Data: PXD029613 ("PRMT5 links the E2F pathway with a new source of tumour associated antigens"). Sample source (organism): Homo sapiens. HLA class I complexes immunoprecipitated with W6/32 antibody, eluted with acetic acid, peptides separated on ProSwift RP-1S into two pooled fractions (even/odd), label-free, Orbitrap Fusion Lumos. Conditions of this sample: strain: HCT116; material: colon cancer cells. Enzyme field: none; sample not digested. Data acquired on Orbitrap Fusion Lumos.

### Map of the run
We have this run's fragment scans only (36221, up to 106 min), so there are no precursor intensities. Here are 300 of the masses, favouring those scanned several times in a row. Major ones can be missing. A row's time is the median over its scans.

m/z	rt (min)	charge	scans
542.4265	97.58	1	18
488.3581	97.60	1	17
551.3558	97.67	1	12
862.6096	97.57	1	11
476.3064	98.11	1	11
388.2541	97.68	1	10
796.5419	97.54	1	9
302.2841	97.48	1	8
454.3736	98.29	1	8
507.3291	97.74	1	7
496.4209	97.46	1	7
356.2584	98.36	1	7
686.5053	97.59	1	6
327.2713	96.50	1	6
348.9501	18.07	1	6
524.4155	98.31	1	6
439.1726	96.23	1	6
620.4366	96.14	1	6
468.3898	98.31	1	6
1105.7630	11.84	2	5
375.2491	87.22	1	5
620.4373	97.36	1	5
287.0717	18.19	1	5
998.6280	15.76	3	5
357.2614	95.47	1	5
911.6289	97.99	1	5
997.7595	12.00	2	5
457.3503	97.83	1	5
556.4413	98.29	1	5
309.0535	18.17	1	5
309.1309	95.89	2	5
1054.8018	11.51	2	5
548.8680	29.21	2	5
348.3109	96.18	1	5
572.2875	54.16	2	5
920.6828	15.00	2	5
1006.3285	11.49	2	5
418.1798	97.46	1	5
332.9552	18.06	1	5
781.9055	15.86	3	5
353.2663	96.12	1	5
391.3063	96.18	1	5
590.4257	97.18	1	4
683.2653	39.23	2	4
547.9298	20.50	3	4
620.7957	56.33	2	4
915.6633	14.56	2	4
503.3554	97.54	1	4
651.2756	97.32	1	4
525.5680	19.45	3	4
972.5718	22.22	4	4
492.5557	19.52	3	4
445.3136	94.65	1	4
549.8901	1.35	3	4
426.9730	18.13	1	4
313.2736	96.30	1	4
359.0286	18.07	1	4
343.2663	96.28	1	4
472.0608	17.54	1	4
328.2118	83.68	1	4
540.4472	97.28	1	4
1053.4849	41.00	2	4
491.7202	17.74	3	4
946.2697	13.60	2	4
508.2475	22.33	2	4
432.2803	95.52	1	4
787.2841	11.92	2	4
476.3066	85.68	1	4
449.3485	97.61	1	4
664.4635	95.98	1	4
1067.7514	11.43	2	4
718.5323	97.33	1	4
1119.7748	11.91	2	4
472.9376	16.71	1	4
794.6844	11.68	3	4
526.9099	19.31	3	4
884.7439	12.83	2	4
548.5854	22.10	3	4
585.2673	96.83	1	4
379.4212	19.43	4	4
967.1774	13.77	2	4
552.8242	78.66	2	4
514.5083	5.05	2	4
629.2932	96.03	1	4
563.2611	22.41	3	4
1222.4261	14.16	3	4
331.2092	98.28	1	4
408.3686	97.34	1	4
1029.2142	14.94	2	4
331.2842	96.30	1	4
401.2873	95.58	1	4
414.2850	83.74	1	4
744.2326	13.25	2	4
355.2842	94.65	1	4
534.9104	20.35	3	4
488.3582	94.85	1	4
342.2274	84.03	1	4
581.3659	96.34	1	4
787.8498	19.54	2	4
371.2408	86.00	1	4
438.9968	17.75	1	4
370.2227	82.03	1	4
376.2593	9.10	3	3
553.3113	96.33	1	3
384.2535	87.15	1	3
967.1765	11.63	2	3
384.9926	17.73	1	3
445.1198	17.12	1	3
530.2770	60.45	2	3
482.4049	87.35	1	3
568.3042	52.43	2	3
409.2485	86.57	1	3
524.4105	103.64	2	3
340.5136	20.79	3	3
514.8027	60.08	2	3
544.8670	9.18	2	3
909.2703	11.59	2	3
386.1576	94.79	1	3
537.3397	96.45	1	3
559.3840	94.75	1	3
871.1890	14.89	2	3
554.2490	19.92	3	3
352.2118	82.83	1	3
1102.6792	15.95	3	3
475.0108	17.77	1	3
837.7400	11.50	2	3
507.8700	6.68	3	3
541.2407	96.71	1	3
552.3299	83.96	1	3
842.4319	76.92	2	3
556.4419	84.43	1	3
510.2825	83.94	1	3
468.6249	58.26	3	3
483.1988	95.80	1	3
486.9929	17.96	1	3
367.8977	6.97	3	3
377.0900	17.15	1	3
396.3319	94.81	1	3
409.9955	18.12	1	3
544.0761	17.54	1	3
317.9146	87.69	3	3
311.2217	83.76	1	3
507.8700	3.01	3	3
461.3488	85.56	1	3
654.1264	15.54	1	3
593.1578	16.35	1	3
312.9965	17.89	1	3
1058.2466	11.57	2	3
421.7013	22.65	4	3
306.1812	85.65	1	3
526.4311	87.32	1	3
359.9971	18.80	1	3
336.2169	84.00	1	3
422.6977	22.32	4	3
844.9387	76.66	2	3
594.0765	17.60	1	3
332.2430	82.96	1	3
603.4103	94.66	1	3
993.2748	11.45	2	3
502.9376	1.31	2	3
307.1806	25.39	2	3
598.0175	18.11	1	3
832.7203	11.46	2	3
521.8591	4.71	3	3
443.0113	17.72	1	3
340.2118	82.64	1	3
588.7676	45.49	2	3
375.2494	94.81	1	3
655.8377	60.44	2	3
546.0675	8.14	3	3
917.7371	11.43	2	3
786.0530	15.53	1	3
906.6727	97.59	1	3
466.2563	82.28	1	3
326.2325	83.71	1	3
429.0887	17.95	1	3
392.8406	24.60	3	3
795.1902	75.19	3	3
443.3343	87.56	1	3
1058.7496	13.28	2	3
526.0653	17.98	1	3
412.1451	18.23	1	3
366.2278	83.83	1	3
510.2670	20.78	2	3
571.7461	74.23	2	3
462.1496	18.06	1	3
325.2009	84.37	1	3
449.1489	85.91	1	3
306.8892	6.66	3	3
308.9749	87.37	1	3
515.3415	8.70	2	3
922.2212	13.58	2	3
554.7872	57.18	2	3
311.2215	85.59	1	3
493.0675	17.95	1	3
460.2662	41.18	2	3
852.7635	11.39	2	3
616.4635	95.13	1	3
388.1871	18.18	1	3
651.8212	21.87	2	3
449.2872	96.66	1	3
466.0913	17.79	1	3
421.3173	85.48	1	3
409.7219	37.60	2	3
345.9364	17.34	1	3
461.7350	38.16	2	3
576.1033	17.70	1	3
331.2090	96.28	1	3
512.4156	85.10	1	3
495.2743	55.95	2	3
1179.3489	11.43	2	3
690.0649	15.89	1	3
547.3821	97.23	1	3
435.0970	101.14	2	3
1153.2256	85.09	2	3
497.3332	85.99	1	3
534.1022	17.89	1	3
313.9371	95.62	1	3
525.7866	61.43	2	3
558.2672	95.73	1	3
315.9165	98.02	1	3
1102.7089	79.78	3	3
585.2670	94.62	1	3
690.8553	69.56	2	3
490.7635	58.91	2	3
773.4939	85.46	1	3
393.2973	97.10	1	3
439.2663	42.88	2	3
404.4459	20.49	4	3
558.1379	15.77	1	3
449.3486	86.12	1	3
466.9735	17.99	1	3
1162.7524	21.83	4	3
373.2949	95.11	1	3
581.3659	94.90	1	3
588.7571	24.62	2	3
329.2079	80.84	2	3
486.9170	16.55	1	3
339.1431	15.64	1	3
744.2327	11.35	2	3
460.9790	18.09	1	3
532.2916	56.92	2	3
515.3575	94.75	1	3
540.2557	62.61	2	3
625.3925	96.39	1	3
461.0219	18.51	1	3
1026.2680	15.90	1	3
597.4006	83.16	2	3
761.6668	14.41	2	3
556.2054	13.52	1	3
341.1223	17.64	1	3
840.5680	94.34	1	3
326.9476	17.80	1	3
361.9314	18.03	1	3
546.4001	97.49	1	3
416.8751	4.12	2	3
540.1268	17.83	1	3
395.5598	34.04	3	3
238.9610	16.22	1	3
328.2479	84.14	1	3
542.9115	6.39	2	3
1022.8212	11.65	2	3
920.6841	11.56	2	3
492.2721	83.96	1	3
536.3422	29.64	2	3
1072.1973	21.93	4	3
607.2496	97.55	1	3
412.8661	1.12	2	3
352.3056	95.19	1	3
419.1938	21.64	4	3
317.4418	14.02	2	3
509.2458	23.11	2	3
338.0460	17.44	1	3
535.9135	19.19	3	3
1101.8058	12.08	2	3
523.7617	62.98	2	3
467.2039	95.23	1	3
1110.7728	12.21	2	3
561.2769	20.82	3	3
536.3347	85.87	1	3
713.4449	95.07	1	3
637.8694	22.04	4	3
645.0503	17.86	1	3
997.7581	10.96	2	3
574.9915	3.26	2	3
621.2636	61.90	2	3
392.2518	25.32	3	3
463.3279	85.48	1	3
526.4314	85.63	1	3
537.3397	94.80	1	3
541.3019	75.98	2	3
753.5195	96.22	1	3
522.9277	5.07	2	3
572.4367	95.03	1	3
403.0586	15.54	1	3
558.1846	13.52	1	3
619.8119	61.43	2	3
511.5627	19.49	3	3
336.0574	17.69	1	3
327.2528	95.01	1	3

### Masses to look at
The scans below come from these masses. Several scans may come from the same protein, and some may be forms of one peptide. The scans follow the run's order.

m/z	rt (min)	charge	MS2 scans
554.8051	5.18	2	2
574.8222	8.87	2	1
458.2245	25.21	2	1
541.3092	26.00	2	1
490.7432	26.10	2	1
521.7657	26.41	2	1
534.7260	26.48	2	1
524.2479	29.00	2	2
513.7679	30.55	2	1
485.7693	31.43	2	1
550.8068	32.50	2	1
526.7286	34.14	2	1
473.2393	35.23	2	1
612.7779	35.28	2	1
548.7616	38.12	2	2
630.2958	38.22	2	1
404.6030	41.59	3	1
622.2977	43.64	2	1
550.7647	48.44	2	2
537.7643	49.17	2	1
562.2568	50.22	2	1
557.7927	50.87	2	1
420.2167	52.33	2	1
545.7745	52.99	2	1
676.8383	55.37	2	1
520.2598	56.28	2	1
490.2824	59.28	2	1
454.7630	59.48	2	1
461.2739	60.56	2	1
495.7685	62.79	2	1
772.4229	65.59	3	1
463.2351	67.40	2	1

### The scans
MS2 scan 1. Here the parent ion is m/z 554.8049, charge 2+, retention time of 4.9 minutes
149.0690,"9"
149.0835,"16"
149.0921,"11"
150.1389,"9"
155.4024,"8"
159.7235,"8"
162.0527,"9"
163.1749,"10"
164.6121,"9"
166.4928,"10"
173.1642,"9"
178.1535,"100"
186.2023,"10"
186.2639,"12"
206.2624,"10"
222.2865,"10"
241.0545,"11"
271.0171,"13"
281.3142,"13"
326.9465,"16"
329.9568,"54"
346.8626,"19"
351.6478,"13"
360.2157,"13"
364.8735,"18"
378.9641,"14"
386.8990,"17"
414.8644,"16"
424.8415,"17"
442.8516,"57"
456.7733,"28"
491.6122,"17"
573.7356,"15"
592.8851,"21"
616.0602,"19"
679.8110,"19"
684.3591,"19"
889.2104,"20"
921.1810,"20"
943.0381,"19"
Interpretation: none found

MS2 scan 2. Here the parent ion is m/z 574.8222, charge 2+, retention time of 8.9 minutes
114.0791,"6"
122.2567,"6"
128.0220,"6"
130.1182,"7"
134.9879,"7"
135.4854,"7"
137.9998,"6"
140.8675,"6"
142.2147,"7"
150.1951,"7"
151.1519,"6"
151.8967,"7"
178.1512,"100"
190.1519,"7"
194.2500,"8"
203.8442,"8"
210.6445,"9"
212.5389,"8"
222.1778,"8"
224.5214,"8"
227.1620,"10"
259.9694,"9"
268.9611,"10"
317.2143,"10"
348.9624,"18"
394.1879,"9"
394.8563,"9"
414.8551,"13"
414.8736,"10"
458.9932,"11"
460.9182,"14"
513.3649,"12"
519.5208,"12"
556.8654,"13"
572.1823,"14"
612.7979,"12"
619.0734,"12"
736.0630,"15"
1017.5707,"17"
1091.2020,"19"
Interpretation: unassigned

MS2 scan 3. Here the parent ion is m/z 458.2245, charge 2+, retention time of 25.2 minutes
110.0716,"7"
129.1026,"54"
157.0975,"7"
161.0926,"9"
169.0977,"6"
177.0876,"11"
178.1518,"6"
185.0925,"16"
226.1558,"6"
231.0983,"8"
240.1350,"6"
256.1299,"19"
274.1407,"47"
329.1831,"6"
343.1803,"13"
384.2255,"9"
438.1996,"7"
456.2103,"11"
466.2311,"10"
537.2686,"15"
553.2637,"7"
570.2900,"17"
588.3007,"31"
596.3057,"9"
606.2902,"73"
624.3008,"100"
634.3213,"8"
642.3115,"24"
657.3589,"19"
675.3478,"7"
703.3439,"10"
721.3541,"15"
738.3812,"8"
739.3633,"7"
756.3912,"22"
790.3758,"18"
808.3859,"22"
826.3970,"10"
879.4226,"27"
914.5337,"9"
Interpretation: EEKPASPSA - 0.99
From: Rho GTPase-activating protein 29 (ARHGAP29, Q52LW3)
Interpreted peaks: 177.0876 [y2]; 274.1407 [y3]; 657.3589 [y7]; 329.1831 [y7^2]; 642.3115 [b6]; 739.3633 [b7]; 826.3970 [b8]; 256.1299 [y3-H2O]; 466.2311 [b4-H2O]; 537.2686 [b5-H2O]; 624.3008 [b6-H2O]; 721.3541 [b7-H2O]; 808.3859 [b8-H2O]; 231.0983 [a2]; 157.0975 [internal SP-CO]; 169.0977 [internal PA]; 185.0925 [internal SP]; 226.1558 [internal KP]; 384.2255 [internal KPAS]

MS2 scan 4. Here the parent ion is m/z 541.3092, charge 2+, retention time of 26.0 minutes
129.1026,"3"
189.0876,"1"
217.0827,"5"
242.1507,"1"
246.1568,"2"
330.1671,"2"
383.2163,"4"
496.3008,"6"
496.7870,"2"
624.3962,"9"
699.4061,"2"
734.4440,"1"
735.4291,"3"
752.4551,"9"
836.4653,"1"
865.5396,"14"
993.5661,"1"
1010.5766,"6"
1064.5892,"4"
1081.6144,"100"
Interpretation: SELQKIHRA - 0.99
From: Ankyrin repeat domain-containing protein 20B (ANKRD20A8P, Q5CZ79) (or a close relative)
Interpreted peaks: 246.1568 [y2]; 383.2163 [y3]; 496.3008 [y4]; 624.3962 [y5]; 752.4551 [y6]; 865.5396 [y7]; 217.0827 [b2]; 330.1671 [b3]; 699.4061 [b6]; 836.4653 [b7]; 496.7870 [b8^2]; 735.4291 [y6-NH3]; 189.0876 [a2]; 1081.6144 [precursor]

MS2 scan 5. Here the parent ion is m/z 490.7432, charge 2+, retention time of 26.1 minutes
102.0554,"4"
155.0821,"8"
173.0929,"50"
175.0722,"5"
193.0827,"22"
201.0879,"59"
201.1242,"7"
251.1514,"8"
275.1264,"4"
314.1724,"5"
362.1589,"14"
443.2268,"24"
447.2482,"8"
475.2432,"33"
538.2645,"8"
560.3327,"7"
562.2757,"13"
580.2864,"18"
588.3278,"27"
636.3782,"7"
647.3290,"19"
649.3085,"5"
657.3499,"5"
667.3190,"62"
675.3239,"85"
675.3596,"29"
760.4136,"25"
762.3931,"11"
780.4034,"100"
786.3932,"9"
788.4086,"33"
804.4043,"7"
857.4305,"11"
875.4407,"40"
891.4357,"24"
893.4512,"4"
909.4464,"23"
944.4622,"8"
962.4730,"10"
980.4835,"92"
Interpretation: AEISHHISS - 0.99
From: Gametocyte-specific factor 1 (GTSF1, Q8WW33)
Interpreted peaks: 193.0827 [y2]; 443.2268 [y4]; 580.2864 [y5]; 667.3190 [y6]; 780.4034 [y7]; 909.4464 [y8]; 201.0879 [b2]; 314.1724 [b3]; 538.2645 [b5]; 675.3239 [b6]; 788.4086 [b7]; 875.4407 [b8]; 175.0722 [y2-H2O]; 562.2757 [y5-H2O]; 649.3085 [y6-H2O]; 762.3931 [y7-H2O]; 891.4357 [y8-H2O]; 857.4305 [b8-H2O]; 173.0929 [a2]; 647.3290 [a6]; 760.4136 [a7]; 980.4835 [precursor]; 201.1242 [internal IS]; 251.1514 [internal HI]; 275.1264 [internal HH]; 362.1589 [internal SHH]; 475.2432 [internal ISHH]; 102.0554 [immonium E]

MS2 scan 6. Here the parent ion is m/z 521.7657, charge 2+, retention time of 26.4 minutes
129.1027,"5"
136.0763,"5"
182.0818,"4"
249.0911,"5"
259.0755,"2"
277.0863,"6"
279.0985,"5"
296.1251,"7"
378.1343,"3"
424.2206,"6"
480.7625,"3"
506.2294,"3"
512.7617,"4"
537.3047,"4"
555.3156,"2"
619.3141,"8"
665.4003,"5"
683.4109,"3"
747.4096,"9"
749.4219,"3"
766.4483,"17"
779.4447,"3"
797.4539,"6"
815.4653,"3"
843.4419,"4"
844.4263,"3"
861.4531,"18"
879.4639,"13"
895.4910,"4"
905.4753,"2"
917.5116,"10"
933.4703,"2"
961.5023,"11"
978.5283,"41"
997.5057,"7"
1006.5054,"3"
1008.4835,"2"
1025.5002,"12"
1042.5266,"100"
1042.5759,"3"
Interpretation: M[Oxidation]ETKIKNY - 0.99
From: Cytochrome c oxidase subunit 6B1 (COX6B1, P14854)
Interpreted peaks: 182.0818 [y1]; 296.1251 [y2]; 424.2206 [y3]; 537.3047 [y4]; 665.4003 [y5]; 766.4483 [y6]; 895.4910 [y7]; 277.0863 [b2]; 378.1343 [b3]; 506.2294 [b4]; 619.3141 [b5]; 747.4096 [b6]; 861.4531 [b7]; 279.0985 [y2-NH3]; 749.4219 [y6-NH3]; 259.0755 [b2-H2O]; 555.3156 [b5-CH4SO]; 683.4109 [b6-CH4SO]; 797.4539 [b7-CH4SO]; 843.4419 [b7-H2O]; 844.4263 [b7-NH3]; 249.0911 [a2]; 512.7617 [precursor-H2O^2]; 1042.5266 [precursor]; 136.0763 [immonium Y]

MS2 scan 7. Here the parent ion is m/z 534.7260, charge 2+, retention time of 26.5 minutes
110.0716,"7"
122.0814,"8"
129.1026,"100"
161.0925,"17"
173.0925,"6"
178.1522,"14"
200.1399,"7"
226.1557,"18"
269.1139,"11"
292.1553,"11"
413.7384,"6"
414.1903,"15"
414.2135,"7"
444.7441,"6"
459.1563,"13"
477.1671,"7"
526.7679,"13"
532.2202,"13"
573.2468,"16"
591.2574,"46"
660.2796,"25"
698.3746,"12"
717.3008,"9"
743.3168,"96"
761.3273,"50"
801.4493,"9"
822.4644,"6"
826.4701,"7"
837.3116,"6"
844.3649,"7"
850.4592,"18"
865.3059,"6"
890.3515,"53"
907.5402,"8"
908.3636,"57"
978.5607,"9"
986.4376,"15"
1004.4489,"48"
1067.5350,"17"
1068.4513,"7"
Interpretation: REMDQTM[Oxidation]AA - 0.99
From: UMP-CMP kinase (CMPK1, P30085)
Interpreted peaks: 161.0925 [y2]; 532.2202 [b4]; 660.2796 [b5]; 761.3273 [b6]; 908.3636 [b7]; 743.3168 [b6-H2O]; 844.3649 [b7-CH4SO]; 890.3515 [b7-H2O]; 1068.4513 [precursor]

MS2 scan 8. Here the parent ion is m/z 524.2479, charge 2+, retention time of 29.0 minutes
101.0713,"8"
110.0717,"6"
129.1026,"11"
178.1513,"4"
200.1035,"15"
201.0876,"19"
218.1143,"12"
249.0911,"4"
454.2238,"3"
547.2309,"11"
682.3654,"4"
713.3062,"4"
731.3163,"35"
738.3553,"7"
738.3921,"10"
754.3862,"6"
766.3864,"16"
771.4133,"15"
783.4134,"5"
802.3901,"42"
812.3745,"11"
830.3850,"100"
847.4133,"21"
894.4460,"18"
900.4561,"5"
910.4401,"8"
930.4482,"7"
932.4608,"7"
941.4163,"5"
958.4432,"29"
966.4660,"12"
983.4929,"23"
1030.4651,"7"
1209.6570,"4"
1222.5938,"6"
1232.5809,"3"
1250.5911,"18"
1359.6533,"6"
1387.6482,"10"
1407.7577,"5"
Interpretation: M[Oxidation]ENRPSVQA - 0.99
From: Chromatin target of PRMT1 protein (CHTOP, Q9Y3Y2)
Interpreted peaks: 218.1143 [y2]; 771.4133 [y7]; 900.4561 [y8]; 547.2309 [b4]; 731.3163 [b6]; 830.3850 [b7]; 958.4432 [b8]; 200.1035 [y2-H2O]; 201.0876 [y2-NH3]; 754.3862 [y7-NH3]; 713.3062 [b6-H2O]; 766.3864 [b7-CH4SO]; 812.3745 [b7-H2O]; 894.4460 [b8-CH4SO]; 941.4163 [b8-NH3]; 249.0911 [a2]; 802.3901 [a7]; 930.4482 [a8]; 101.0713 [immonium Q]

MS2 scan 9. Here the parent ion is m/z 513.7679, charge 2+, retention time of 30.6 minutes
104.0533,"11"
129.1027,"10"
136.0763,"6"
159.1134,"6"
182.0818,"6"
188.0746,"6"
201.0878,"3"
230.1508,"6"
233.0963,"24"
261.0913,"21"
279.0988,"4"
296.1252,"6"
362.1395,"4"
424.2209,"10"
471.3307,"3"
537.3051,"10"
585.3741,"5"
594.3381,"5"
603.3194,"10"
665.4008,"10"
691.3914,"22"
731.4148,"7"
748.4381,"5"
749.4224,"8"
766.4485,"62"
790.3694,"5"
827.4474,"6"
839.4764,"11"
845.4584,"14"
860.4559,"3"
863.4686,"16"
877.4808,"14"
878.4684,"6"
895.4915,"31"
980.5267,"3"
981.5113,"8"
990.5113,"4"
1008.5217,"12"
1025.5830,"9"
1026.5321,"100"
Relative to scan 6, this peptide measures about 16.00 Da lighter. Shared peaks include that scan's y1, y2, y3, y4, y5, y6 and y7. Moved by the same mass: scan 6's b2 to 261.0913, b3 to 362.1395, b5 to 603.3194, b6 to 731.4148, b7 to 845.4584.
Interpretation: METKIKNY - 0.99
From: Cytochrome c oxidase subunit 6B1 (COX6B1, P14854)
Interpreted peaks: 182.0818 [y1]; 296.1252 [y2]; 424.2209 [y3]; 537.3051 [y4]; 665.4008 [y5]; 766.4485 [y6]; 895.4915 [y7]; 261.0913 [b2]; 362.1395 [b3]; 603.3194 [b5]; 731.4148 [b6]; 845.4584 [b7]; 279.0988 [y2-NH3]; 748.4381 [y6-H2O]; 749.4224 [y6-NH3]; 877.4808 [y7-H2O]; 878.4684 [y7-NH3]; 827.4474 [b7-H2O]; 233.0963 [a2]; 1026.5321 [precursor]; 230.1508 [internal TK]; 471.3307 [internal TKIK]; 104.0533 [immonium M]; 136.0763 [immonium Y]

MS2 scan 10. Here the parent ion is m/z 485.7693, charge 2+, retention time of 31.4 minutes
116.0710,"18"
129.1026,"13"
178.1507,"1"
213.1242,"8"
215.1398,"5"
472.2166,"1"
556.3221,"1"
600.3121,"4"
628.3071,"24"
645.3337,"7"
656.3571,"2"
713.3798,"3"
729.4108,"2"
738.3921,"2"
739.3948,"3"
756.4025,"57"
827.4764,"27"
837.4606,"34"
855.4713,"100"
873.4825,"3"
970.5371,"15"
Interpretation: AERDGVKVP - 0.99
From: Ubiquitin-conjugating enzyme E2 R1 (CDC34, P49427)
Interpreted peaks: 116.0710 [y1]; 215.1398 [y2]; 472.2166 [b4]; 628.3071 [b6]; 756.4025 [b7]; 855.4713 [b8]; 738.3921 [b7-H2O]; 837.4606 [b8-H2O]; 600.3121 [a6]; 827.4764 [a8]; 970.5371 [precursor]

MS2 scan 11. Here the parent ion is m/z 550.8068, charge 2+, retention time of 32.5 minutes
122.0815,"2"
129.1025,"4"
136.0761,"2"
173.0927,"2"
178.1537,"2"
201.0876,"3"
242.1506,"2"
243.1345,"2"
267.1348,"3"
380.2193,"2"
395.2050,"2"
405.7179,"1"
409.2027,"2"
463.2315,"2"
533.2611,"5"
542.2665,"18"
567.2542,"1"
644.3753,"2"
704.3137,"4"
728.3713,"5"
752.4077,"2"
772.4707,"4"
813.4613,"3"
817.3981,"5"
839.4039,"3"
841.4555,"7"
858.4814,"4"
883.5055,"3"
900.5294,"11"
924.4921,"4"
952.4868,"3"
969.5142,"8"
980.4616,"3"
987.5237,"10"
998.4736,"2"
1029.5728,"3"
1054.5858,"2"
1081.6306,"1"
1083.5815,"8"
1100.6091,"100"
Interpretation: AEQKRDIQL - 0.99
From: E3 ubiquitin-protein ligase NRDP1 (RNF41, Q9H4P4)
Interpreted peaks: 644.3753 [y5]; 772.4707 [y6]; 900.5294 [y7]; 1029.5728 [y8]; 201.0876 [b2]; 728.3713 [b6]; 841.4555 [b7]; 969.5142 [b8]; 242.1506 [y2-H2O]; 243.1345 [y2-NH3]; 883.5055 [y7-NH3]; 952.4868 [b8-NH3]; 173.0927 [a2]; 813.4613 [a7]; 1100.6091 [precursor]

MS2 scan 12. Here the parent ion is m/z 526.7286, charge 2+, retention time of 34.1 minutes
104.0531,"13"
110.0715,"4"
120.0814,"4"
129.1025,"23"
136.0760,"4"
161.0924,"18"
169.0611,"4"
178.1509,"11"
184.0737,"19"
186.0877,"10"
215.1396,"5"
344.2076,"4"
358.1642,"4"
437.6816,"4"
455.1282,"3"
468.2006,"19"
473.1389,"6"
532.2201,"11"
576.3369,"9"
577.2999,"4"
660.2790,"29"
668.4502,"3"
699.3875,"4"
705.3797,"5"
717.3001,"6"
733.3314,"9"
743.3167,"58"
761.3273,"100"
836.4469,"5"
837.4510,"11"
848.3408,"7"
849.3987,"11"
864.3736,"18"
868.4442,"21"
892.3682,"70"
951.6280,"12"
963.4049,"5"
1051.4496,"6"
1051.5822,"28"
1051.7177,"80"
Relative to scan 7, this peptide measures about 15.99 Da lighter. Recurring here: scan 7's b4, b5, b6 and y2. Shifted by that mass: that scan's b7 to 892.3682.
Interpretation: REMDQTMAA - 0.99
From: UMP-CMP kinase (CMPK1, P30085)
Interpreted peaks: 161.0924 [y2]; 532.2201 [b4]; 660.2790 [b5]; 761.3273 [b6]; 892.3682 [b7]; 963.4049 [b8]; 743.3167 [b6-H2O]; 437.6816 [b7-H2O^2]; 733.3314 [a6]; 864.3736 [a7]; 104.0531 [immonium M]

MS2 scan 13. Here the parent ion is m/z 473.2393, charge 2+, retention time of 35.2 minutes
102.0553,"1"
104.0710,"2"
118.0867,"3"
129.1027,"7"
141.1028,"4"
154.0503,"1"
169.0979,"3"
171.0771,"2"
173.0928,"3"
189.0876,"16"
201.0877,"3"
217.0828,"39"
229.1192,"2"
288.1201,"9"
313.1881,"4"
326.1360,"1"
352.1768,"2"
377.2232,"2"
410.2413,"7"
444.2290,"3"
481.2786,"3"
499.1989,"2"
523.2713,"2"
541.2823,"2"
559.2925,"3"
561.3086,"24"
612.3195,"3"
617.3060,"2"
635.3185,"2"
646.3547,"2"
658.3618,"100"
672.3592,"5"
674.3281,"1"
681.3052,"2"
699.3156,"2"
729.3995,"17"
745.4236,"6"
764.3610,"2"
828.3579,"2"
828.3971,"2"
Interpretation: SEAPPSKMV - 0.99
From: GON-4-like protein (GON4L, Q3T8J9) (or a close relative)
Interpreted peaks: 118.0867 [y1]; 377.2232 [y3]; 561.3086 [y5]; 658.3618 [y6]; 729.3995 [y7]; 217.0828 [b2]; 288.1201 [b3]; 828.3971 [b8]; 189.0876 [a2]; 141.1028 [internal AP-CO]; 169.0979 [internal AP]; 173.0928 [internal EA-CO]; 201.0877 [internal EA]; 313.1881 [internal PSK]; 410.2413 [internal PPSK]; 444.2290 [internal PSKM]; 541.2823 [internal PPSKM]; 102.0553 [immonium E]

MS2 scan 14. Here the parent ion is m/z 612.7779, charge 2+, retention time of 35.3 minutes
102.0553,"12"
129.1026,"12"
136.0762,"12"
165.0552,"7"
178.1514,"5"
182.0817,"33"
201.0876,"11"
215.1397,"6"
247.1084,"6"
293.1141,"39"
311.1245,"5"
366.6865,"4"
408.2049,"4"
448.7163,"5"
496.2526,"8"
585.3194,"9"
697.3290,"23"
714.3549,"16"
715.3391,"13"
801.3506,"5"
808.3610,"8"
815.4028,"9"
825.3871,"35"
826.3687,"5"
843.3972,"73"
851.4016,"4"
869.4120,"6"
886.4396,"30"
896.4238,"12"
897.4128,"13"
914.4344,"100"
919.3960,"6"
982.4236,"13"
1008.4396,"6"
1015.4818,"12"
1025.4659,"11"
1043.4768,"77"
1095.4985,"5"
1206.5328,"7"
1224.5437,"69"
Interpretation: ELDRSNQAEY - 0.99
From: Protocadherin Fat 1 (FAT1, Q14517)
Interpreted peaks: 182.0817 [y1]; 311.1245 [y2]; 982.4236 [y8]; 1095.4985 [y9]; 715.3391 [b6]; 843.3972 [b7]; 914.4344 [b8]; 1043.4768 [b9]; 293.1141 [y2-H2O]; 496.2526 [b4-H2O]; 697.3290 [b6-H2O]; 825.3871 [b7-H2O]; 826.3687 [b7-NH3]; 896.4238 [b8-H2O]; 897.4128 [b8-NH3]; 448.7163 [b8-H2O^2]; 1025.4659 [b9-H2O]; 102.0553 [a1]; 215.1397 [a2]; 815.4028 [a7]; 886.4396 [a8]; 1015.4818 [a9]; 1224.5437 [precursor]; 201.0876 [internal AE]; 136.0762 [immonium Y]

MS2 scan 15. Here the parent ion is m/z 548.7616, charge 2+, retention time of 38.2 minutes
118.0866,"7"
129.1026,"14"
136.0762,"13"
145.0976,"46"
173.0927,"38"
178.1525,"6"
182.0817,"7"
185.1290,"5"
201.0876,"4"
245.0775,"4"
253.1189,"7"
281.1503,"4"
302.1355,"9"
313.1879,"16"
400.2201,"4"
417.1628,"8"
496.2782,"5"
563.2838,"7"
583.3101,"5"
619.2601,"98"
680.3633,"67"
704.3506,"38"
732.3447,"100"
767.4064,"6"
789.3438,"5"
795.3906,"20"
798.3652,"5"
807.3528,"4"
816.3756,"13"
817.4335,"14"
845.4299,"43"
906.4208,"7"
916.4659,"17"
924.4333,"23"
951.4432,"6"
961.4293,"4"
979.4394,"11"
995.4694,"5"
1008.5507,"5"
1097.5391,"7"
Interpretation: TAEDPSKSYV - 0.99
From: Histone acetyltransferase type B catalytic subunit (HAT1, O14929)
Interpreted peaks: 118.0866 [y1]; 281.1503 [y2]; 496.2782 [y4]; 583.3101 [y5]; 680.3633 [y6]; 795.3906 [y7]; 924.4333 [y8]; 995.4694 [y9]; 173.0927 [b2]; 302.1355 [b3]; 417.1628 [b4]; 816.3756 [b8]; 979.4394 [b9]; 906.4208 [y8-H2O]; 798.3652 [b8-H2O]; 961.4293 [b9-H2O]; 145.0976 [a2]; 951.4432 [a9]; 201.0876 [internal AE]; 245.0775 [internal ED]; 313.1879 [internal PSK]; 400.2201 [internal PSKS]; 563.2838 [internal PSKSY]; 136.0762 [immonium Y]

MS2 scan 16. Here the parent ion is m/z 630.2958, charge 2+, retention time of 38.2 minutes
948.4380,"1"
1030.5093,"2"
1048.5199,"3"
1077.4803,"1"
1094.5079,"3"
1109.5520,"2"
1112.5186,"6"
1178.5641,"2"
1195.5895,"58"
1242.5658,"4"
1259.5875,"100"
Interpretation: RRM[Oxidation]EVYNEF - 0.60
From: Probable ATP-dependent RNA helicase DDX10 (DDX10, Q13206), if the peptide is right
Interpreted peaks: 1094.5079 [b8]; 948.4380 [b7-NH3]; 1030.5093 [b8-CH4SO]; 1077.4803 [b8-NH3]; 1259.5875 [precursor]

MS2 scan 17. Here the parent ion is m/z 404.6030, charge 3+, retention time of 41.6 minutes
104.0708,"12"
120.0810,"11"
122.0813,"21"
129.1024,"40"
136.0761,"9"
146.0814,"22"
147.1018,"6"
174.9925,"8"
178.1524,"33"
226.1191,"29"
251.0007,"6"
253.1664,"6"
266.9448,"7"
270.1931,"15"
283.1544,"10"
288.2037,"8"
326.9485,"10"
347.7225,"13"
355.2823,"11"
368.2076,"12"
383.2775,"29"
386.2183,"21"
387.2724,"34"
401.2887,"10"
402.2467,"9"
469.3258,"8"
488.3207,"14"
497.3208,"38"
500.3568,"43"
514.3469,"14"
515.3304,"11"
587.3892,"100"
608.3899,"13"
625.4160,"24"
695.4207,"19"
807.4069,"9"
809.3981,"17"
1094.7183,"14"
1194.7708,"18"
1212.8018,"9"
Interpretation: RLLNKSIIRV - 0.99
From: DNA replication licensing factor MCM6 (MCM6, Q14566)
Interpreted peaks: 387.2724 [y3]; 500.3568 [y4]; 587.3892 [y5]; 270.1931 [b2]; 383.2775 [b3]; 497.3208 [b4]; 625.4160 [b5]; 1094.7183 [b9]; 253.1664 [b2-NH3]; 608.3899 [b5-NH3]; 695.4207 [b6-NH3]; 347.7225 [b6-H2O^2]; 355.2823 [a3]; 469.3258 [a4]

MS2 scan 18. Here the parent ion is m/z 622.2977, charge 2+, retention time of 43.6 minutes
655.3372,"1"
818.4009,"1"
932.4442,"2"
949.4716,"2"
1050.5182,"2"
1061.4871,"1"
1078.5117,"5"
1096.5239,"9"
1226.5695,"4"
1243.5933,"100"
Interpretation: RRMEVYNEF - 0.90
From: Probable ATP-dependent RNA helicase DDX10 (DDX10, Q13206)
Interpreted peaks: 949.4716 [b7]; 1078.5117 [b8]; 655.3372 [b5-NH3]; 818.4009 [b6-NH3]; 932.4442 [b7-NH3]; 1061.4871 [b8-NH3]; 1050.5182 [a8]; 1243.5933 [precursor]

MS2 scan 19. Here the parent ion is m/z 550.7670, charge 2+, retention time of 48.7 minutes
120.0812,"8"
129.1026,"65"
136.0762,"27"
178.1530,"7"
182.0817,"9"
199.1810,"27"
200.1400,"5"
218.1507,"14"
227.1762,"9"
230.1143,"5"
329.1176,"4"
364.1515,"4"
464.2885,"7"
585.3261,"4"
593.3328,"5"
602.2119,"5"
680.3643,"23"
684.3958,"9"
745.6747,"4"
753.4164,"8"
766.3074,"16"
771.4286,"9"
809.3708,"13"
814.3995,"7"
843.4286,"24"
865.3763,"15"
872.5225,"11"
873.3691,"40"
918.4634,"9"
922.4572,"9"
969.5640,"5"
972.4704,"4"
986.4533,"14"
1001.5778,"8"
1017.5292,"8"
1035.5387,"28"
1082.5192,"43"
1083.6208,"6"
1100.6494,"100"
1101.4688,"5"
Interpretation: QEYSEFVKA - 0.99
From: Rho GTPase-activating protein 29 (ARHGAP29, Q52LW3)
Interpreted peaks: 218.1507 [y2]; 464.2885 [y4]; 593.3328 [y5]; 680.3643 [y6]; 843.4286 [y7]; 972.4704 [y8]; 200.1400 [y2-H2O]; 766.3074 [b6-H2O]; 865.3763 [b7-H2O]; 230.1143 [a2]; 364.1515 [internal SEF]; 120.0812 [immonium F]; 136.0762 [immonium Y]
Another precursor seems to contribute: LLDKDVSM[Oxidation]Y/2 at m/z 550.27, with 182.0817 [y1]; 227.1762 [b2]; 329.1176 [y2]; 585.3261 [b5]; 684.3958 [b6]; 771.4286 [b7]; 873.3691 [y7]; 918.4634 [b8]; 986.4533 [y8]

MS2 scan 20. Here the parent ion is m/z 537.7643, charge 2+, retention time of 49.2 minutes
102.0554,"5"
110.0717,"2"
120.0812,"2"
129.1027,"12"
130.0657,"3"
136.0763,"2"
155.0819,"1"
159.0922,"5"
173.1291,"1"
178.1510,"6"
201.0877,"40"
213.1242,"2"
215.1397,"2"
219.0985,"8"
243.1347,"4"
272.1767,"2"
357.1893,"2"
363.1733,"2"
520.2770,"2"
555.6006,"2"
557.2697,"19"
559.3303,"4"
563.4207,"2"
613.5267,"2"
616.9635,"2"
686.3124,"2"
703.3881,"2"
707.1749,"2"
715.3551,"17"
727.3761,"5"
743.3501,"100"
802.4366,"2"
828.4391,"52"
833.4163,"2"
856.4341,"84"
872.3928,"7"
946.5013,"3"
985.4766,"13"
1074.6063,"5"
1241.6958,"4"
Interpretation: AERAEWIEA - 0.99
From: Pleckstrin-2 (PLEK2, Q9NYT0)
Interpreted peaks: 219.0985 [y2]; 201.0877 [b2]; 357.1893 [b3]; 557.2697 [b5]; 743.3501 [b6]; 856.4341 [b7]; 985.4766 [b8]; 363.1733 [b6-H2O^2]; 715.3551 [a6]; 828.4391 [a7]; 215.1397 [internal IE-CO]; 243.1347 [internal IE]; 102.0554 [immonium E]; 159.0922 [immonium W]

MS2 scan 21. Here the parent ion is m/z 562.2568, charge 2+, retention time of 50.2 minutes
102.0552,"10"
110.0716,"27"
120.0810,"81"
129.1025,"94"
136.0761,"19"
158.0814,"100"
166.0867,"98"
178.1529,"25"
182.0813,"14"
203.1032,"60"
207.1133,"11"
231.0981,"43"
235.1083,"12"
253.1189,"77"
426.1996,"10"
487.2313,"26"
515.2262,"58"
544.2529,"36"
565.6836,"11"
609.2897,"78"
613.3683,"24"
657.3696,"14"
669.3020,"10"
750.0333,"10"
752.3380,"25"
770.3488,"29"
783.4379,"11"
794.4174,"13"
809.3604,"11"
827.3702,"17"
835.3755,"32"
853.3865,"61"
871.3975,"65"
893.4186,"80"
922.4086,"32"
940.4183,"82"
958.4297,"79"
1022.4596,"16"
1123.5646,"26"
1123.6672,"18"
Interpretation: TEFHPGTTSF - 0.99
From: Sodium-coupled neutral amino acid symporter 2 (SLC38A2, Q96QD8)
Interpreted peaks: 166.0867 [y1]; 253.1189 [y2]; 609.2897 [y6]; 893.4186 [y8]; 1022.4596 [y9]; 231.0981 [b2]; 515.2262 [b4]; 669.3020 [b6]; 770.3488 [b7]; 871.3975 [b8]; 958.4297 [b9]; 235.1083 [y2-H2O]; 752.3380 [b7-H2O]; 853.3865 [b8-H2O]; 940.4183 [b9-H2O]; 203.1032 [a2]; 487.2313 [a4]; 102.0552 [immonium E]; 110.0716 [immonium H]; 120.0810 [immonium F]

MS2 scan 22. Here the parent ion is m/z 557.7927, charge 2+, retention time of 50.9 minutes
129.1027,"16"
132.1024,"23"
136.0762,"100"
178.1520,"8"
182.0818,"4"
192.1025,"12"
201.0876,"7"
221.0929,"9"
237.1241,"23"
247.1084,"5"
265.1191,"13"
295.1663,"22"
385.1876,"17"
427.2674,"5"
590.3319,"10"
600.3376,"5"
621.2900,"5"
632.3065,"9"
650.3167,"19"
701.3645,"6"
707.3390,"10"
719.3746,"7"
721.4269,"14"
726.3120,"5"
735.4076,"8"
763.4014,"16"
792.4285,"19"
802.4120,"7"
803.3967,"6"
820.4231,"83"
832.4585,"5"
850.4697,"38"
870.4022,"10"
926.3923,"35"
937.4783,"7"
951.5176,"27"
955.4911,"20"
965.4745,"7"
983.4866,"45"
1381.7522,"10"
Interpretation: YTEKQIGYL - 0.99
From: AP-2 complex subunit alpha-1 (AP2A1, O95782) (or a close relative)
Interpreted peaks: 132.1024 [y1]; 295.1663 [y2]; 721.4269 [y6]; 850.4697 [y7]; 951.5176 [y8]; 265.1191 [b2]; 650.3167 [b5]; 763.4014 [b6]; 820.4231 [b7]; 983.4866 [b8]; 832.4585 [y7-H2O]; 247.1084 [b2-H2O]; 632.3065 [b5-H2O]; 802.4120 [b7-H2O]; 803.3967 [b7-NH3]; 965.4745 [b8-H2O]; 237.1241 [a2]; 735.4076 [a6]; 792.4285 [a7]; 955.4911 [a8]; 221.0929 [internal GY]; 427.2674 [internal KQIG]; 136.0762 [immonium Y]

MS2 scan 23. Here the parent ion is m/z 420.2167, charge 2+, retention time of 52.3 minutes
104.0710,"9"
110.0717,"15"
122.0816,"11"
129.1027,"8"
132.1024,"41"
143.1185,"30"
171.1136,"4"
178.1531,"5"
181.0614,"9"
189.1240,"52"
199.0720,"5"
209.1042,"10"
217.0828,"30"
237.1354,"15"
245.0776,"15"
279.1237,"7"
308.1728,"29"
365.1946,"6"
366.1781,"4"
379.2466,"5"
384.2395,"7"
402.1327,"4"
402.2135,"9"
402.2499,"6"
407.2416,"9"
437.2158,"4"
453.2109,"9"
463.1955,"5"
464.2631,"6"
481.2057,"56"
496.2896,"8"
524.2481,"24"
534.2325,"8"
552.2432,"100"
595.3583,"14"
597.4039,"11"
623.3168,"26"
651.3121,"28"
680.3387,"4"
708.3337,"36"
Interpretation: DEVHAVGL - 0.99
From: 5-aminolevulinate synthase, non-specific, mitochondrial (ALAS1, P13196) (or a close relative)
Interpreted peaks: 132.1024 [y1]; 189.1240 [y2]; 496.2896 [y5]; 595.3583 [y6]; 245.0776 [b2]; 481.2057 [b4]; 552.2432 [b5]; 651.3121 [b6]; 708.3337 [b7]; 171.1136 [y2-H2O]; 463.1955 [b4-H2O]; 534.2325 [b5-H2O]; 217.0828 [a2]; 453.2109 [a4]; 524.2481 [a5]; 623.3168 [a6]; 680.3387 [a7]; 209.1042 [internal HA]; 237.1354 [internal VH]; 308.1728 [internal VHA]; 365.1946 [internal HAVG]; 366.1781 [internal EVH]; 407.2416 [internal VHAV]; 437.2158 [internal EVHA]; 110.0717 [immonium H]

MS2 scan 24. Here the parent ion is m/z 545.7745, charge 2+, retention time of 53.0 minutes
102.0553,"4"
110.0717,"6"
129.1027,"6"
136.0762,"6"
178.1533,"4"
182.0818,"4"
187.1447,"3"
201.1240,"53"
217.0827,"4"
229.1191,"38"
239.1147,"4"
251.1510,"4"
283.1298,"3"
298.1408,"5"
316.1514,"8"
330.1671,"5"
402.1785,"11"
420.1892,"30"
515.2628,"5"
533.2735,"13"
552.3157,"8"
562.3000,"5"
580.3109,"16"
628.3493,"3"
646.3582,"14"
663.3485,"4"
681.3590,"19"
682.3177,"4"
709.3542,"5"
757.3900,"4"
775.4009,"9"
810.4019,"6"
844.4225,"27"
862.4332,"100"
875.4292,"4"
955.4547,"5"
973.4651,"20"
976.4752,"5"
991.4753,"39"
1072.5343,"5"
Interpretation: VESELLHTY - 0.99
From: Sodium-coupled neutral amino acid symporter 2 (SLC38A2, Q96QD8) (or a close relative)
Interpreted peaks: 182.0818 [y1]; 283.1298 [y2]; 420.1892 [y3]; 533.2735 [y4]; 646.3582 [y5]; 775.4009 [y6]; 862.4332 [y7]; 991.4753 [y8]; 229.1191 [b2]; 316.1514 [b3]; 402.1785 [y3-H2O]; 515.2628 [y4-H2O]; 628.3493 [y5-H2O]; 757.3900 [y6-H2O]; 844.4225 [y7-H2O]; 973.4651 [y8-H2O]; 298.1408 [b3-H2O]; 201.1240 [a2]; 217.0827 [internal ES]; 239.1147 [internal HT]; 251.1510 [internal LH]; 330.1671 [internal SEL]; 102.0553 [immonium E]; 110.0717 [immonium H]; 136.0762 [immonium Y]

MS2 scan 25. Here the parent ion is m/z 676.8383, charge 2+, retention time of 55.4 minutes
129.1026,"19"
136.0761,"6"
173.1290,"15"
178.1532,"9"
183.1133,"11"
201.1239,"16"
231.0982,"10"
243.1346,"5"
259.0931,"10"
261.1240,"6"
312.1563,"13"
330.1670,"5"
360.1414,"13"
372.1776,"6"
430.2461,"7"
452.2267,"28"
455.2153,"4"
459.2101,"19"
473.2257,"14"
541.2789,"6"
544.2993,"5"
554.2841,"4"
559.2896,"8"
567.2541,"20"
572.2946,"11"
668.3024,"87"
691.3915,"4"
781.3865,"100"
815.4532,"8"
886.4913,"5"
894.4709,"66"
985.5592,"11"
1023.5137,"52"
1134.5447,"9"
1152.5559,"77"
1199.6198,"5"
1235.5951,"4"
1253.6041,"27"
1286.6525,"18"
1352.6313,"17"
Interpretation: VTEELLTDNRY - 0.99
From: Signal recognition particle subunit SRP68 (SRP68, Q9UHB9)
Interpreted peaks: 452.2267 [y3]; 567.2541 [y4]; 668.3024 [y5]; 781.3865 [y6]; 894.4709 [y7]; 1023.5137 [y8]; 1152.5559 [y9]; 1253.6041 [y10]; 201.1239 [b2]; 330.1670 [b3]; 459.2101 [b4]; 572.2946 [b5]; 1134.5447 [y9-H2O]; 1235.5951 [y10-H2O]; 183.1133 [b2-H2O]; 312.1563 [b3-H2O]; 554.2841 [b5-H2O]; 173.1290 [a2]; 544.2993 [a5]; 231.0982 [internal TE]; 243.1346 [internal EL]; 259.0931 [internal EE]; 360.1414 [internal TEE]; 372.1776 [internal EEL]; 473.2257 [internal TEEL]; 136.0761 [immonium Y]

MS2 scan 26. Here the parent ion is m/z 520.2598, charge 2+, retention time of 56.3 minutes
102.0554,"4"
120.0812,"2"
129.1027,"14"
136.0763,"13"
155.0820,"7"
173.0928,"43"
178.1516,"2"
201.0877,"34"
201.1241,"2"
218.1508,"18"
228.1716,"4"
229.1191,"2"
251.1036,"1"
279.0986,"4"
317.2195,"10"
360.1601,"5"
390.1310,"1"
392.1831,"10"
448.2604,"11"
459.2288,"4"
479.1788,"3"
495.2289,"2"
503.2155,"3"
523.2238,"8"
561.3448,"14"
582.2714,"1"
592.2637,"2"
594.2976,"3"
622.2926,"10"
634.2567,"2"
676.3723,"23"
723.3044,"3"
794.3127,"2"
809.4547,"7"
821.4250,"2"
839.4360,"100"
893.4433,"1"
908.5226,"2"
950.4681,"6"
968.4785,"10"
Interpretation: AEYDLMVKA - 0.99
From: Protocadherin Fat 1 (FAT1, Q14517)
Interpreted peaks: 218.1508 [y2]; 317.2195 [y3]; 448.2604 [y4]; 561.3448 [y5]; 676.3723 [y6]; 839.4360 [y7]; 968.4785 [y8]; 201.0877 [b2]; 479.1788 [b4]; 592.2637 [b5]; 723.3044 [b6]; 950.4681 [b8]; 201.1241 [y2-NH3]; 821.4250 [y7-H2O]; 173.0928 [a2]; 228.1716 [internal VK]; 229.1191 [internal DL]; 251.1036 [internal YD-CO]; 279.0986 [internal YD]; 360.1601 [internal DLM]; 392.1831 [internal YDL]; 459.2288 [internal DLMV]; 523.2238 [internal YDLM]; 102.0554 [immonium E]; 136.0763 [immonium Y]

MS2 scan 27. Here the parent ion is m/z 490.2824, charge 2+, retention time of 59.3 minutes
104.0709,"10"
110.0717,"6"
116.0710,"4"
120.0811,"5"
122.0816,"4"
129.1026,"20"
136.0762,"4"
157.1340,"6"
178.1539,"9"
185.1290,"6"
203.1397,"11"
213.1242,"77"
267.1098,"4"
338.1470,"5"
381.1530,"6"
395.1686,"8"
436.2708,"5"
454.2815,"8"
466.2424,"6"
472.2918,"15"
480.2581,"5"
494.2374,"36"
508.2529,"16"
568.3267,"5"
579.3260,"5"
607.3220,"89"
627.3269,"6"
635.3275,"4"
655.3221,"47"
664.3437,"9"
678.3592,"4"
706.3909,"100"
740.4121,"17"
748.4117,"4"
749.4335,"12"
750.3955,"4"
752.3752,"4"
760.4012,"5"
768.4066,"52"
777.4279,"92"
Interpretation: HENIIVAIA - 0.99
From: C-Maf-inducing protein (CMIP, Q8IY22)
Interpreted peaks: 203.1397 [y2]; 267.1098 [b2]; 381.1530 [b3]; 494.2374 [b4]; 607.3220 [b5]; 706.3909 [b6]; 777.4279 [b7]; 185.1290 [y2-H2O]; 760.4012 [b7-NH3]; 466.2424 [a4]; 579.3260 [a5]; 749.4335 [a7]; 110.0717 [immonium H]

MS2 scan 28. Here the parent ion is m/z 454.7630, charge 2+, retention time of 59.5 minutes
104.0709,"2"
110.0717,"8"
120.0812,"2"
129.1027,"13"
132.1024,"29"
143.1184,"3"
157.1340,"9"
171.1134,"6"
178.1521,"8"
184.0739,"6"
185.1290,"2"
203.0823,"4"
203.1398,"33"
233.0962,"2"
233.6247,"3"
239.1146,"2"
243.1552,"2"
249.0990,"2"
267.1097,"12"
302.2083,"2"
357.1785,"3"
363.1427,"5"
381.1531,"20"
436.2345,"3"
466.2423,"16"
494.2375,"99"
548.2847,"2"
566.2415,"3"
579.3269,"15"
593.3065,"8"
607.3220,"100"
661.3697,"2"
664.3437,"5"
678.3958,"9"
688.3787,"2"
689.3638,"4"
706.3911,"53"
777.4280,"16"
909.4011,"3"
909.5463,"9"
Against scan 27, the neutral mass is about 71.04 Da lighter. Shared peaks include scan 27's b2, b3, b4, b5, b6 and b7. Shifted by that mass: scan 27's y2 to 132.1024 (y1 here).
Interpretation: HENIIVAI - 0.99
From: C-Maf-inducing protein (CMIP, Q8IY22)
Interpreted peaks: 132.1024 [y1]; 203.1398 [y2]; 302.2083 [y3]; 267.1097 [b2]; 381.1531 [b3]; 494.2375 [b4]; 607.3220 [b5]; 706.3911 [b6]; 777.4280 [b7]; 185.1290 [y2-H2O]; 249.0990 [b2-H2O]; 363.1427 [b3-H2O]; 688.3787 [b6-H2O]; 689.3638 [b6-NH3]; 239.1146 [a2]; 466.2423 [a4]; 579.3269 [a5]; 678.3958 [a6]; 143.1184 [internal VA-CO]; 171.1134 [internal VA]; 357.1785 [internal ENI]; 110.0717 [immonium H]

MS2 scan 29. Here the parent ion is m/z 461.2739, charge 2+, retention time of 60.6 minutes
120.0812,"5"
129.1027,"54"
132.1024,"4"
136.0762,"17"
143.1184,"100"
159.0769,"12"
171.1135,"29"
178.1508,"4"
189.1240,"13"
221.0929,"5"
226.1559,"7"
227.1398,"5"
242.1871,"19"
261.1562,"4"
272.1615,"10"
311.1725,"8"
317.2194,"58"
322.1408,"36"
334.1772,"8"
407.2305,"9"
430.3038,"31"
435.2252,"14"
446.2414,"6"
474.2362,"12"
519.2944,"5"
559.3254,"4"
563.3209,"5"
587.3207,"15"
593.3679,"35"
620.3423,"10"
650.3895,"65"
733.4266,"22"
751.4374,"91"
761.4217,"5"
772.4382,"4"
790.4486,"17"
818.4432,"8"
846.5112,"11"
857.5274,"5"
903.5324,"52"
Interpretation: GLTGYIKGI - 0.99
From: Signal recognition particle subunit SRP68 (SRP68, Q9UHB9)
Interpreted peaks: 132.1024 [y1]; 189.1240 [y2]; 317.2194 [y3]; 430.3038 [y4]; 593.3679 [y5]; 650.3895 [y6]; 751.4374 [y7]; 171.1135 [b2]; 272.1615 [b3]; 733.4266 [b7]; 790.4486 [b8]; 846.5112 [y8-H2O]; 311.1725 [b4-H2O]; 474.2362 [b5-H2O]; 587.3207 [b6-H2O]; 772.4382 [b8-H2O]; 143.1184 [a2]; 159.0769 [internal TG]; 221.0929 [internal GY]; 242.1871 [internal IK]; 322.1408 [internal TGY]; 334.1772 [internal GYI]; 435.2252 [internal LTGY]; 136.0762 [immonium Y]

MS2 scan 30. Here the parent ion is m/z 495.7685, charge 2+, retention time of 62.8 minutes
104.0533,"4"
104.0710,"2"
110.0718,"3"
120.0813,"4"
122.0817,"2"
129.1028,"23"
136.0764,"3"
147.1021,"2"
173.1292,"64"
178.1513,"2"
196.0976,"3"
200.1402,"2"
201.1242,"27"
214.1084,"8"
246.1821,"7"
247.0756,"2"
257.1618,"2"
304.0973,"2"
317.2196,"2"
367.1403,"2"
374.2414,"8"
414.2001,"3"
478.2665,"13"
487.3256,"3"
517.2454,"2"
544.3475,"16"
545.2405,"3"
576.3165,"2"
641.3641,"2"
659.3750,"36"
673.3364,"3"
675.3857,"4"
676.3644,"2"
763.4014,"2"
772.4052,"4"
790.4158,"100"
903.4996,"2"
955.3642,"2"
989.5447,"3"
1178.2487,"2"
Interpretation: SLMDGLGAKV - 0.99
From: Protocadherin Fat 1 (FAT1, Q14517)
Interpreted peaks: 246.1821 [y2]; 317.2196 [y3]; 374.2414 [y4]; 487.3256 [y5]; 544.3475 [y6]; 659.3750 [y7]; 790.4158 [y8]; 903.4996 [y9]; 201.1242 [b2]; 641.3641 [y7-H2O]; 772.4052 [y8-H2O]; 173.1292 [a2]; 200.1402 [internal AK]; 247.0756 [internal MD]; 257.1618 [internal GAK]; 304.0973 [internal MDG]; 104.0533 [immonium M]

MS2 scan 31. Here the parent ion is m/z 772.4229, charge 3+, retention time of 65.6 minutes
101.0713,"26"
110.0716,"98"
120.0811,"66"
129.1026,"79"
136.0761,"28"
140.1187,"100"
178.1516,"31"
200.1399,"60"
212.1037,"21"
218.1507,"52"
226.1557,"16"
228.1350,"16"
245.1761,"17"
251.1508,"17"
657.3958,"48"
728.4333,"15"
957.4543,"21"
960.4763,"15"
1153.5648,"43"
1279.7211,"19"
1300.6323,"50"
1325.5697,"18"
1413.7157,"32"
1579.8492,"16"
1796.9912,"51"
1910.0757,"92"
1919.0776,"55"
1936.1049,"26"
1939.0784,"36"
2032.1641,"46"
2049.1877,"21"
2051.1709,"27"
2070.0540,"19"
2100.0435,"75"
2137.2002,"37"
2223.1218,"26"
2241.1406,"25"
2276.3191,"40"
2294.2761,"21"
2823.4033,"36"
Interpretation: no confident match

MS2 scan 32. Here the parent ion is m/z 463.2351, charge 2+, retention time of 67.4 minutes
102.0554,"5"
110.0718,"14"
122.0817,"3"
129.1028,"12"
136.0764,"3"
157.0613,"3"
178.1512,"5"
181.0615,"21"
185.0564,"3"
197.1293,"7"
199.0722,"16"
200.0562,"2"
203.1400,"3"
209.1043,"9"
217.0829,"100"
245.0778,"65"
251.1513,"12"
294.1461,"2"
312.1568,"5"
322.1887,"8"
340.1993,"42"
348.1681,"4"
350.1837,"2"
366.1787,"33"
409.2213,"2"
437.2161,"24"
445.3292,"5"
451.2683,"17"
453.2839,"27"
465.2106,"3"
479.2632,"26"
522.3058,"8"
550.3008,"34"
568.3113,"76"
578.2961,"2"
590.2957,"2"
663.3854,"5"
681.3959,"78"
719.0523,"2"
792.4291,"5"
Interpretation: DEIDLHAL - 0.99
From: Exopolyphosphatase PRUNE1 (PRUNE1, Q86TP1)
Interpreted peaks: 203.1400 [y2]; 340.1993 [y3]; 453.2839 [y4]; 568.3113 [y5]; 681.3959 [y6]; 245.0778 [b2]; 322.1887 [y3-H2O]; 550.3008 [y5-H2O]; 663.3854 [y6-H2O]; 792.4291 [y7-H2O]; 217.0829 [a2]; 209.1043 [internal HA]; 251.1513 [internal LH]; 366.1787 [internal DLH]; 437.2161 [internal DLHA]; 479.2632 [internal IDLH]; 102.0554 [immonium E]; 110.0718 [immonium H]

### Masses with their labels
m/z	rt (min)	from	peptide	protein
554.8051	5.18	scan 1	unknown	-
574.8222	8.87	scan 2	unknown	-
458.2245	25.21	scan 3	EEKPASPSA	ARHGAP29
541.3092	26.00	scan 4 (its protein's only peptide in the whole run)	SELQKIHRA	ANKRD20A8P (or a close relative) (rests on one peptide)
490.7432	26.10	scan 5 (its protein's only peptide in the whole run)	AEISHHISS	GTSF1 (rests on one peptide)
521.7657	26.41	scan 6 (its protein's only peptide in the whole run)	M[Oxidation]ETKIKNY	COX6B1 (rests on one peptide)
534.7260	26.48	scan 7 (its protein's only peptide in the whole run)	REMDQTM[Oxidation]AA	CMPK1 (rests on one peptide)
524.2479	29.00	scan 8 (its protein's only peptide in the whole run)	M[Oxidation]ENRPSVQA	CHTOP (rests on one peptide)
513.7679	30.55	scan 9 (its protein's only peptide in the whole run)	METKIKNY	COX6B1 (rests on one peptide)
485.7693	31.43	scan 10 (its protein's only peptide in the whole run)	AERDGVKVP	CDC34 (rests on one peptide)
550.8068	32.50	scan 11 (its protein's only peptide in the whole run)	AEQKRDIQL	RNF41 (rests on one peptide)
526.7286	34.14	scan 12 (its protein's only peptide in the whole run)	REMDQTMAA	CMPK1 (rests on one peptide)
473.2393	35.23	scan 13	SEAPPSKMV	GON4L (or a close relative)
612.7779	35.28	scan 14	ELDRSNQAEY	FAT1
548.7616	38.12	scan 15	TAEDPSKSYV	HAT1
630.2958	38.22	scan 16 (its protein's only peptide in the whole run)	RRM[Oxidation]EVYNEF (uncertain)	DDX10, if the peptide is right (rests on one peptide)
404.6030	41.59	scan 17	RLLNKSIIRV	MCM6
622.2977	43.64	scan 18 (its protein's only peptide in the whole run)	RRMEVYNEF	DDX10 (rests on one peptide)
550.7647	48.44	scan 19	QEYSEFVKA	ARHGAP29
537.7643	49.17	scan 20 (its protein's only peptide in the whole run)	AERAEWIEA	PLEK2 (rests on one peptide)
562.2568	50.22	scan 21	TEFHPGTTSF	SLC38A2
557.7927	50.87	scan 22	YTEKQIGYL	AP2A1 (or a close relative)
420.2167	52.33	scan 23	DEVHAVGL	ALAS1 (or a close relative)
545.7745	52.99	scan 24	VESELLHTY	SLC38A2 (or a close relative)
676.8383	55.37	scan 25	VTEELLTDNRY	SRP68
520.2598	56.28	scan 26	AEYDLMVKA	FAT1
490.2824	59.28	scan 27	HENIIVAIA	CMIP
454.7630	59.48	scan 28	HENIIVAI	CMIP
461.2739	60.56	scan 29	GLTGYIKGI	SRP68
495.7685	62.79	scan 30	SLMDGLGAKV	FAT1
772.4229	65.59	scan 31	unknown	-
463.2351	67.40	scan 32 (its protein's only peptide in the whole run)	DEIDLHAL	PRUNE1 (rests on one peptide)

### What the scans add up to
- Scans 3 and 19: 2 peptides of Rho GTPase-activating protein 29 (ARHGAP29, Q52LW3). These scans cover residues 461-469 and 1180-1188 of its 1261 residues.
- Scans 14, 26 and 30: 3 peptides of Protocadherin Fat 1 (FAT1, Q14517). These scans cover residues 629-638 and 1624-1639 of its 4588 residues.
- Scans 21 and 24: 2 peptides of Sodium-coupled neutral amino acid symporter 2 (SLC38A2, Q96QD8). These scans cover residues 64-73 and 354-362 of its 506 residues. 1 of the peptides could also come from a close relative.
- Scans 25 and 29: 2 peptides of Signal recognition particle subunit SRP68 (SRP68, Q9UHB9). These scans cover residues 113-123 and 614-622 of its 627 residues.
- Scans 27 and 28: 2 peptides of C-Maf-inducing protein (CMIP, Q8IY22). These scans cover residues 222-230 of its 773 residues.